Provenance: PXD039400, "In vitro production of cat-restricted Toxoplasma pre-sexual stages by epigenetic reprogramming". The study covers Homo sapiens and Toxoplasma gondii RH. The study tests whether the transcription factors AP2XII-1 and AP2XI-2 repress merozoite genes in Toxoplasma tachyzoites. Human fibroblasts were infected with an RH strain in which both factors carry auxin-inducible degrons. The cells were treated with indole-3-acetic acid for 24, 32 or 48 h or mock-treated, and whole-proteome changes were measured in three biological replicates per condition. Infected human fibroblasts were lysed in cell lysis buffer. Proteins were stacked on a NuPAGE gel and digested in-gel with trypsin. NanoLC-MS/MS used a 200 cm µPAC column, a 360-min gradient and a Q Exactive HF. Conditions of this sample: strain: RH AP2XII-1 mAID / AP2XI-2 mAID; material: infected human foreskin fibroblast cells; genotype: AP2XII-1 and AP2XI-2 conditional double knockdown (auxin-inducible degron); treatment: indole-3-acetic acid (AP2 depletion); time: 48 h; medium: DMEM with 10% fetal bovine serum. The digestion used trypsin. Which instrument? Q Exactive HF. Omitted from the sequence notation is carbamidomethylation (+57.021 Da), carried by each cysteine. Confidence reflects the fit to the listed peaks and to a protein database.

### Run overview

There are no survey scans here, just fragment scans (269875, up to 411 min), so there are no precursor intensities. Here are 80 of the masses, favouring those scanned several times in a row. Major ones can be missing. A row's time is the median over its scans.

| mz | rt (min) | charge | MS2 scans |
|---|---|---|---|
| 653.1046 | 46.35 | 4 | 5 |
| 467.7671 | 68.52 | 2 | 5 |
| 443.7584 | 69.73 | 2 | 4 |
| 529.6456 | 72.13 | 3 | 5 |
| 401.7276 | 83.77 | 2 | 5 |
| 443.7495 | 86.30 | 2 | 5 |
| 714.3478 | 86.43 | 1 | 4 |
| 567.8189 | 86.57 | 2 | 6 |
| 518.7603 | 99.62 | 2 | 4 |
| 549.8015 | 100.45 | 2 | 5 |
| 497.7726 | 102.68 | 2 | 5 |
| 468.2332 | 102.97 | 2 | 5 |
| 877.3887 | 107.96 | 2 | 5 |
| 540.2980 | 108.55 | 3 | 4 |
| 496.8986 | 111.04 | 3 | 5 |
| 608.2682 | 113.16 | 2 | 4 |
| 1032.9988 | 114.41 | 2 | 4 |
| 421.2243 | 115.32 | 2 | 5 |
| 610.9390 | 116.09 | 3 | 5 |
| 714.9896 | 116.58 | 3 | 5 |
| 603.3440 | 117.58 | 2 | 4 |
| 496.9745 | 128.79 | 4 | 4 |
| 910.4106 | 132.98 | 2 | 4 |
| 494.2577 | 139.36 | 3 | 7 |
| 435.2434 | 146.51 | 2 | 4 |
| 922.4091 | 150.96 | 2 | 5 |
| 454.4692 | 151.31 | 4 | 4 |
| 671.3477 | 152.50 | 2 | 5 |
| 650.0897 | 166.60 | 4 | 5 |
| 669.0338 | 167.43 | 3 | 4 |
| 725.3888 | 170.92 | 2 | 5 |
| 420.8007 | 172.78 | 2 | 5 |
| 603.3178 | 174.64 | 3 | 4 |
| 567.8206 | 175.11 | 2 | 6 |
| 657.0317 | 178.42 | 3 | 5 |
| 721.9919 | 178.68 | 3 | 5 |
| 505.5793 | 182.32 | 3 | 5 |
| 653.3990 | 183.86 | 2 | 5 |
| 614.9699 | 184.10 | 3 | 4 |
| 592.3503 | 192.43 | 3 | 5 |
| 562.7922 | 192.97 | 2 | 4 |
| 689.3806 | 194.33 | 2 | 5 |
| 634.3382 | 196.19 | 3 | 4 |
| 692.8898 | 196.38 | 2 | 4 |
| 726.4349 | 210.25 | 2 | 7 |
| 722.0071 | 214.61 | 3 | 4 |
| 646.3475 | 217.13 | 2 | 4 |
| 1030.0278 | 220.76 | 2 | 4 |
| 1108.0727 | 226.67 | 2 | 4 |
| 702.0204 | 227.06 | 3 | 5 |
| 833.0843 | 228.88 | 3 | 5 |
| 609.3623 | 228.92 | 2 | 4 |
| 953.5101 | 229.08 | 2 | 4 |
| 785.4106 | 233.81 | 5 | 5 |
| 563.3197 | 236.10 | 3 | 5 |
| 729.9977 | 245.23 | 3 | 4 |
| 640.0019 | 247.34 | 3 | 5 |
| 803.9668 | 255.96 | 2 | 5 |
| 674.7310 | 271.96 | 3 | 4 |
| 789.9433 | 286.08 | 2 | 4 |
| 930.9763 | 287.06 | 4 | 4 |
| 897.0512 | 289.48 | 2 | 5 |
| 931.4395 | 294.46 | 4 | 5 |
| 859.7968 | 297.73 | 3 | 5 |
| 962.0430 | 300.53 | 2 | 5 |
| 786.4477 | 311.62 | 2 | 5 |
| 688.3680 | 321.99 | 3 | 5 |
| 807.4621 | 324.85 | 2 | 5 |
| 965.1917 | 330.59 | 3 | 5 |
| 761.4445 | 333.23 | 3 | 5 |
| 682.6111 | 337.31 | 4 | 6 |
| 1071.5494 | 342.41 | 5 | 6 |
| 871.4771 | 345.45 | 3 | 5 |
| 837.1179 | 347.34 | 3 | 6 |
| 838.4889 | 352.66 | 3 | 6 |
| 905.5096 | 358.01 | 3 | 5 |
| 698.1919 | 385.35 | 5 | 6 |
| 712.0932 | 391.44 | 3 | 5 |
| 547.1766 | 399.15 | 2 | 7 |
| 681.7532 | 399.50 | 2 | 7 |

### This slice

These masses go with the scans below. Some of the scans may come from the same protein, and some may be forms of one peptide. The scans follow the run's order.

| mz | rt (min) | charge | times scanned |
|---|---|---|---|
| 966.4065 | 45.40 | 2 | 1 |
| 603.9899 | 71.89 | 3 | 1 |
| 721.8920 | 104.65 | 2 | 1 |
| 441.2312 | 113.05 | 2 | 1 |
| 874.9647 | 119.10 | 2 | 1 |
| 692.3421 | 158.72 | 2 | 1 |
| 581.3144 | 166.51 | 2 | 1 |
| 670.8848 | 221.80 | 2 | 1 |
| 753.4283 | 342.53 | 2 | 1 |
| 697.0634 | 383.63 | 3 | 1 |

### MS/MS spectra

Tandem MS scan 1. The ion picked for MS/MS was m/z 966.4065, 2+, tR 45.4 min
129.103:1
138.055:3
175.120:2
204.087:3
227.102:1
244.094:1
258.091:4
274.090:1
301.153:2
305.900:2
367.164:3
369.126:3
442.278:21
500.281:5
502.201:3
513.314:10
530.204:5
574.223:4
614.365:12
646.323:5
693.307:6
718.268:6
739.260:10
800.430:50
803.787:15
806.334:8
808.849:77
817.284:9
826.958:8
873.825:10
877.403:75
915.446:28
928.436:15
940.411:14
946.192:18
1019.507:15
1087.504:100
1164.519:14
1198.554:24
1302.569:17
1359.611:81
Ion assignments:
175.120 y1
227.102 internal EP
258.091 internal PC
442.278 y4
513.314 y5
530.204 internal PCGSQ
614.365 y6
800.430 y8
808.849 y16++
915.446 y9
1087.504 y11
1198.554 y12-NH3
1302.569 y13
1359.611 y14
Sequence: ADEPCGSQGDDGETAPVAR
Confidence: almost certain
Close rivals: -

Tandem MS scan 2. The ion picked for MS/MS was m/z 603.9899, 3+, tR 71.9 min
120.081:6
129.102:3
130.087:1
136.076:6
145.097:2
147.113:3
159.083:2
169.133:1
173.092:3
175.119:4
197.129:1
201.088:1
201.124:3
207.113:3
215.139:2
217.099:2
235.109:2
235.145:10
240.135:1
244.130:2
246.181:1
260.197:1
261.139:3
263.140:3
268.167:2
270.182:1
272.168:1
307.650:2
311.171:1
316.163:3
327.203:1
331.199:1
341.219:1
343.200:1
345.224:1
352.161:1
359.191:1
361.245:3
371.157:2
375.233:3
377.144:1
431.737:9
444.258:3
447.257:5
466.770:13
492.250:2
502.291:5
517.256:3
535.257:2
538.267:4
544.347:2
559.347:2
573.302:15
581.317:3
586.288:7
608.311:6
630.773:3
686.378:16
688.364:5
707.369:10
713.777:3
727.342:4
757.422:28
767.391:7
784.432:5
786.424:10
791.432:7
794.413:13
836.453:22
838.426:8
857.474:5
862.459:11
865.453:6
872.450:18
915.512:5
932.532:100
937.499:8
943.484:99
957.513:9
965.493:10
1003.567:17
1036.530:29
Ion assignments:
120.081 immonium F
129.102 y1-H2O
130.087 y1-NH3
147.113 y1
207.113 a2
217.099 b2-H2O
235.109 b2
246.181 y2
466.770 y9++
502.291 y10++
517.256 internal PGPHQ
544.347 y5
915.512 y9-NH3
932.532 y9
1003.567 y10
Sequence: FSASEATLAPGPHQGLVK
Confidence: highly likely
Close rivals: -
Likely interfering peptide: VGIVAWHPTAR, charge 2, m/z 603.84; its peaks: y1 175.119, b3 270.182, y4 444.258, y5 581.317, y6 767.391, y8 937.499

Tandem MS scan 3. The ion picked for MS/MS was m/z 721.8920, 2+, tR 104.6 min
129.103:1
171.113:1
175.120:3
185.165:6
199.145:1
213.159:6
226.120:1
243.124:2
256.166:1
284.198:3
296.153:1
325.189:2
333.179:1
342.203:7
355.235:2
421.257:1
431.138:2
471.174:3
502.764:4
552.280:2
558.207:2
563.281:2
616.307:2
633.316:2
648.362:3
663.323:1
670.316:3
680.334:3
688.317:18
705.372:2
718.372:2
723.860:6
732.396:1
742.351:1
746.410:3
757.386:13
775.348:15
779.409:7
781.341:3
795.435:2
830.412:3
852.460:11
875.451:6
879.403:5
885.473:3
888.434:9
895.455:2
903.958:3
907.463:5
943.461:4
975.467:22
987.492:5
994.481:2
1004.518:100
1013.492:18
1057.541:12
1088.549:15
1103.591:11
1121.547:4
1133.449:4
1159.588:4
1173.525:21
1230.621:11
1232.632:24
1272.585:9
Ion assignments:
129.103 y1-H2O
185.165 a2
213.159 b2
256.166 internal IAA
284.198 b3
333.179 y3
355.235 b4
471.174 internal PEED
688.317 y6
775.348 y7
888.434 y8
975.467 y9
1088.549 y10
1159.588 y11
1230.621 y12
Sequence: VIAALSLSPEEDAK
Confidence: almost certain
Close rivals: -

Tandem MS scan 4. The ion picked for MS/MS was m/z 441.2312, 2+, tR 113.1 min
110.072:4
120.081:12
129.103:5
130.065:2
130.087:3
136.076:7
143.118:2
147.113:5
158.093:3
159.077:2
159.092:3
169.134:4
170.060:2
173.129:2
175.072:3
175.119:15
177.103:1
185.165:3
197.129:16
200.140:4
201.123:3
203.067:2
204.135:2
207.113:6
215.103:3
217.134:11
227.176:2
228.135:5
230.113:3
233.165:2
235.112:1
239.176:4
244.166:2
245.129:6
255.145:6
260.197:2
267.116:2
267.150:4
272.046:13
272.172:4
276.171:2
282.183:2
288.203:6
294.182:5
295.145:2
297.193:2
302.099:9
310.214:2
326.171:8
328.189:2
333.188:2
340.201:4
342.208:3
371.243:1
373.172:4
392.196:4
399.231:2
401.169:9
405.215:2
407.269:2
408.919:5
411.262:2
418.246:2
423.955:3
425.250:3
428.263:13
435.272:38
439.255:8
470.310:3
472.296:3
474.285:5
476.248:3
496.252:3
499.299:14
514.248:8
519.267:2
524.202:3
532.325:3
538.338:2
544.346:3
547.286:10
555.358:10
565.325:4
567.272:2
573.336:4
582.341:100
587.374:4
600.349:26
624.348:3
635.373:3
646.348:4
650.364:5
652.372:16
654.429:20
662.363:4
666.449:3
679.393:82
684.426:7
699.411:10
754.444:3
Ion assignments:
120.081 immonium F
158.093 y1-NH3
175.072 a2
175.119 y1
203.067 b2
288.203 y2
340.201 y5++
392.196 internal PFF
418.246 y3-NH3
435.272 y3
582.341 y4
662.363 y5-NH3
679.393 y5
Sequence: SDPFFLR
Confidence: almost certain
Close rivals: -

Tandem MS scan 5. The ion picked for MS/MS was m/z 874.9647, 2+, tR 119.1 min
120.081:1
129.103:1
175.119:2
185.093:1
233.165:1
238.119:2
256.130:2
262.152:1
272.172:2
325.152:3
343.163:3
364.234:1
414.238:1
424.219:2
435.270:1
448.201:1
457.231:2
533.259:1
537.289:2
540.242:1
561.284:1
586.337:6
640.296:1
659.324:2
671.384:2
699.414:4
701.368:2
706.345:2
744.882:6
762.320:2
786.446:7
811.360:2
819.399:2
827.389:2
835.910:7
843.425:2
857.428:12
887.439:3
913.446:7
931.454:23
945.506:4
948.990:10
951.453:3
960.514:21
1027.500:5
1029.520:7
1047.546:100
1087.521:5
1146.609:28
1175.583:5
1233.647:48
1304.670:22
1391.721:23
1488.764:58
Ion assignments:
120.081 immonium F
175.119 y1
185.093 internal PS
233.165 a2
238.119 internal PSA-H2O
256.130 internal PSA
272.172 y2
343.163 internal PSAS
586.337 y6
699.414 y7
744.882 y16++
786.446 y8
960.514 y10
1029.520 y11-H2O
1047.546 y11
1146.609 y12
1233.647 y13
1304.670 y14
1391.721 y15
1488.764 y16
Sequence: IFPSASVSSSSLGGSIPR
Confidence: almost certain
Close rivals: -

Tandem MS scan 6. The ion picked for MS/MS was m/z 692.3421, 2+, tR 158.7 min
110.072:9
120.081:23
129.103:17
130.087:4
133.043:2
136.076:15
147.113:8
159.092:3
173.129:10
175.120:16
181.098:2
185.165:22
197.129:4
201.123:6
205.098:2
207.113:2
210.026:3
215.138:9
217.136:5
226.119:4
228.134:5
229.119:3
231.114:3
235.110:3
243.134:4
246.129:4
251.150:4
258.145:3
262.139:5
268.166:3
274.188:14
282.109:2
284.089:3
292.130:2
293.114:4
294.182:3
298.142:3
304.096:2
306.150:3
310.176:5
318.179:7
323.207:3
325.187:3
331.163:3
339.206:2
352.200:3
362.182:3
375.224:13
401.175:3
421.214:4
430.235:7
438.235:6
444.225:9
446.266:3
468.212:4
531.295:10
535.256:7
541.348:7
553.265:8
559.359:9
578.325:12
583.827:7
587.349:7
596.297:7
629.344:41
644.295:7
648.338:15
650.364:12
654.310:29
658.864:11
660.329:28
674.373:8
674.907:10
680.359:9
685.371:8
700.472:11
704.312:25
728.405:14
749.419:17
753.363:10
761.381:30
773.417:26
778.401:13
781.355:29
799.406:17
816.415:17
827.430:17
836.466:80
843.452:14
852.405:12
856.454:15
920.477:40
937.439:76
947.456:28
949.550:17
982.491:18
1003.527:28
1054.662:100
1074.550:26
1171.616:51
Ion assignments:
120.081 immonium F
129.103 y1-H2O
130.087 y1-NH3
133.043 immonium C(cam)
147.113 y1
318.179 y3
325.187 y6++
578.325 y5
761.381 y7-NH3
778.401 y7
982.491 y9
Sequence: AAVCGFEAFINGK
Confidence: about even
Close rivals: -

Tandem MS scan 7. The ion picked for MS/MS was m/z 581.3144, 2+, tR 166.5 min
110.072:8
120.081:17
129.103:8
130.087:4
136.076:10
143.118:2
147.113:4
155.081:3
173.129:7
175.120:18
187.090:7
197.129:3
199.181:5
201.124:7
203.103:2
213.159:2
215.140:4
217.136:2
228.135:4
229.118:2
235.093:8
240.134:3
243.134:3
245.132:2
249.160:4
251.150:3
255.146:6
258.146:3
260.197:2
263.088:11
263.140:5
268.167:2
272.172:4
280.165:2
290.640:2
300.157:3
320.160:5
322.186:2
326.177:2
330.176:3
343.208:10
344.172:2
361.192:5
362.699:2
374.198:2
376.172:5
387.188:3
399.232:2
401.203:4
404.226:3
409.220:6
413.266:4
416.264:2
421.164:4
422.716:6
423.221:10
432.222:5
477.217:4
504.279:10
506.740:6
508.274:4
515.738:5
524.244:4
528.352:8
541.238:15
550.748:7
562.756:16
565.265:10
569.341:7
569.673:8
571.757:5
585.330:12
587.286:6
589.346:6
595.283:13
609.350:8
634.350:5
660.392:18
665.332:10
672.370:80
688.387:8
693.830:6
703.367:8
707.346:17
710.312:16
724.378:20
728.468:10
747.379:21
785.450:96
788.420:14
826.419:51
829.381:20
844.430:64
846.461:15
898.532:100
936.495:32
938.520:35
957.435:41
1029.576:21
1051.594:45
Ion assignments:
175.120 y1
235.093 a2
255.146 y2-NH3
263.088 b2
272.172 y2
326.177 y3-NH3
343.208 y3
376.172 b3
401.203 internal SLEA
585.330 y5
672.370 y6
785.450 y7
898.532 y8
1029.576 y9
Sequence: MMLLSLEAPR via the M+1 peak
Confidence: almost certain
Close rivals: -

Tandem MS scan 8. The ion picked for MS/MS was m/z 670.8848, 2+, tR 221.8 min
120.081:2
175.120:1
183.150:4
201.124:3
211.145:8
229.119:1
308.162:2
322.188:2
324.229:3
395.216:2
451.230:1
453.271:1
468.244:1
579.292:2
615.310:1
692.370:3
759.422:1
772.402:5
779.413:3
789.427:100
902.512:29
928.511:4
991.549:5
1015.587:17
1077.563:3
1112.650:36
Ion assignments:
120.081 immonium F
175.120 y1
183.150 internal PL-CO
201.124 a2
211.145 internal PL
229.119 b2
308.162 b3-H2O
322.188 y2
324.229 internal PLL
395.216 y6++
451.230 y3
468.244 internal PLQE
579.292 y4
692.370 y5
772.402 y6-NH3
789.427 y6
902.512 y7
1015.587 y8
1112.650 y9
Sequence: EVPLLPLQEFR
Confidence: almost certain
Close rivals: -

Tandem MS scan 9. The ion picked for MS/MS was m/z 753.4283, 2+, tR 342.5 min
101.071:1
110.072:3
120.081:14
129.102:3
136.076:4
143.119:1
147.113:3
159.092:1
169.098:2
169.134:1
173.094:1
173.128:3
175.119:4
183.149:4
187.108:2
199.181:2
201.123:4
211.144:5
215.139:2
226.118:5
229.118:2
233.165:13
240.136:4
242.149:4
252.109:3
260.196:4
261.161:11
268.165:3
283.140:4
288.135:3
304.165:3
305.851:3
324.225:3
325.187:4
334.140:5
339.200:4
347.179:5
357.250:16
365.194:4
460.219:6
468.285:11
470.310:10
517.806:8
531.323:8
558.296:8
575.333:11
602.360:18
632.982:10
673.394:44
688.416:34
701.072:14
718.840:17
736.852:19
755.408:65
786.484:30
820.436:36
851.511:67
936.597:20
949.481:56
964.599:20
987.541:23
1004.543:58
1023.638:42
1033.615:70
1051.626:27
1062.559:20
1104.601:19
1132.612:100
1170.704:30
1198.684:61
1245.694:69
Ion assignments:
101.071 immonium Q
120.081 immonium F
159.092 immonium W
175.119 y1
233.165 a2
261.161 b2
460.219 internal LQW[Dioxidation]
531.323 y5
558.296 y10-NH3++
602.360 y6
673.394 y7
786.484 y8
1004.543 y9
1062.559 b9
1132.612 y10
1245.694 y11
Sequence: FLLQW[Dioxidation]LAASLVGR
Confidence: highly likely
Close rivals: -

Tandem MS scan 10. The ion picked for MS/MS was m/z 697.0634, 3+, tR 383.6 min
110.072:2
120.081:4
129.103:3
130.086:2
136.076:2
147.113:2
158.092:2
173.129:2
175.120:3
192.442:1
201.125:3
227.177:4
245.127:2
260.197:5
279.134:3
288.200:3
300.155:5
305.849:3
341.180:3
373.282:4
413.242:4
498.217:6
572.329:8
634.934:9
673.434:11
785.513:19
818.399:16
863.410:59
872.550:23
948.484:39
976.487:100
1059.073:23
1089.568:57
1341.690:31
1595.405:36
Ion assignments:
120.081 immonium F
129.103 y1-H2O
130.086 y1-NH3
147.113 y1
173.129 internal SL-CO
201.125 internal SL
227.177 internal LL
245.127 internal PF
260.197 y2
300.155 internal LAD
373.282 y3
413.242 internal LADL
785.513 y7
863.410 b7
872.550 y8
976.487 b8
1089.568 b9
Sequence: GEFREPFLLQSLADLLIK
Confidence: highly likely
Close rivals: -

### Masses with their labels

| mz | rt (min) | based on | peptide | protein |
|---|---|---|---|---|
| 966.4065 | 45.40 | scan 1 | ADEPCGSQGDDGETAPVAR | poly(ADP-ribose) glycohydrolase (V4ZDB7) |
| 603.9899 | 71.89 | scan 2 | FSASEATLAPGPHQGLVK | poly(ADP-ribose) glycohydrolase (V4ZDB7) |
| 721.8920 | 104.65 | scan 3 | VIAALSLSPEEDAK | poly(ADP-ribose) glycohydrolase (V4ZDB7) |
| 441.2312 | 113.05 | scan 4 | SDPFFLR | poly(ADP-ribose) glycohydrolase (V4ZDB7) |
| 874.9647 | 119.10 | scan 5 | IFPSASVSSSSLGGSIPR | poly(ADP-ribose) glycohydrolase (V4ZDB7) |
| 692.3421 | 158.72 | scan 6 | AAVCGFEAFINGK (uncertain) | PARP4, if the peptide is right |
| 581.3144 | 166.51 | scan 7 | MMLLSLEAPR via the M+1 peak | poly(ADP-ribose) glycohydrolase (V4ZDB7) |
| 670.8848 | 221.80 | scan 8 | EVPLLPLQEFR | poly(ADP-ribose) glycohydrolase (V4ZDB7) |
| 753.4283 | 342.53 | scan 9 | FLLQW[Dioxidation]LAASLVGR | poly(ADP-ribose) glycohydrolase (V4ZDB7) |
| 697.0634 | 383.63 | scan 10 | GEFREPFLLQSLADLLIK | poly(ADP-ribose) glycohydrolase (V4ZDB7) |

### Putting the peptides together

- Scans 1, 2, 3, 4, 5, 7, 8, 9 and 10: 9 peptides of poly(ADP-ribose) glycohydrolase (BN1205_071960, V4ZDB7, Toxoplasma gondii). These scans cover residues 173-200, 448-454, 574-584, 718-736, 885-898, 929-946, 967-979 and 1013-1030 of its 1073 residues.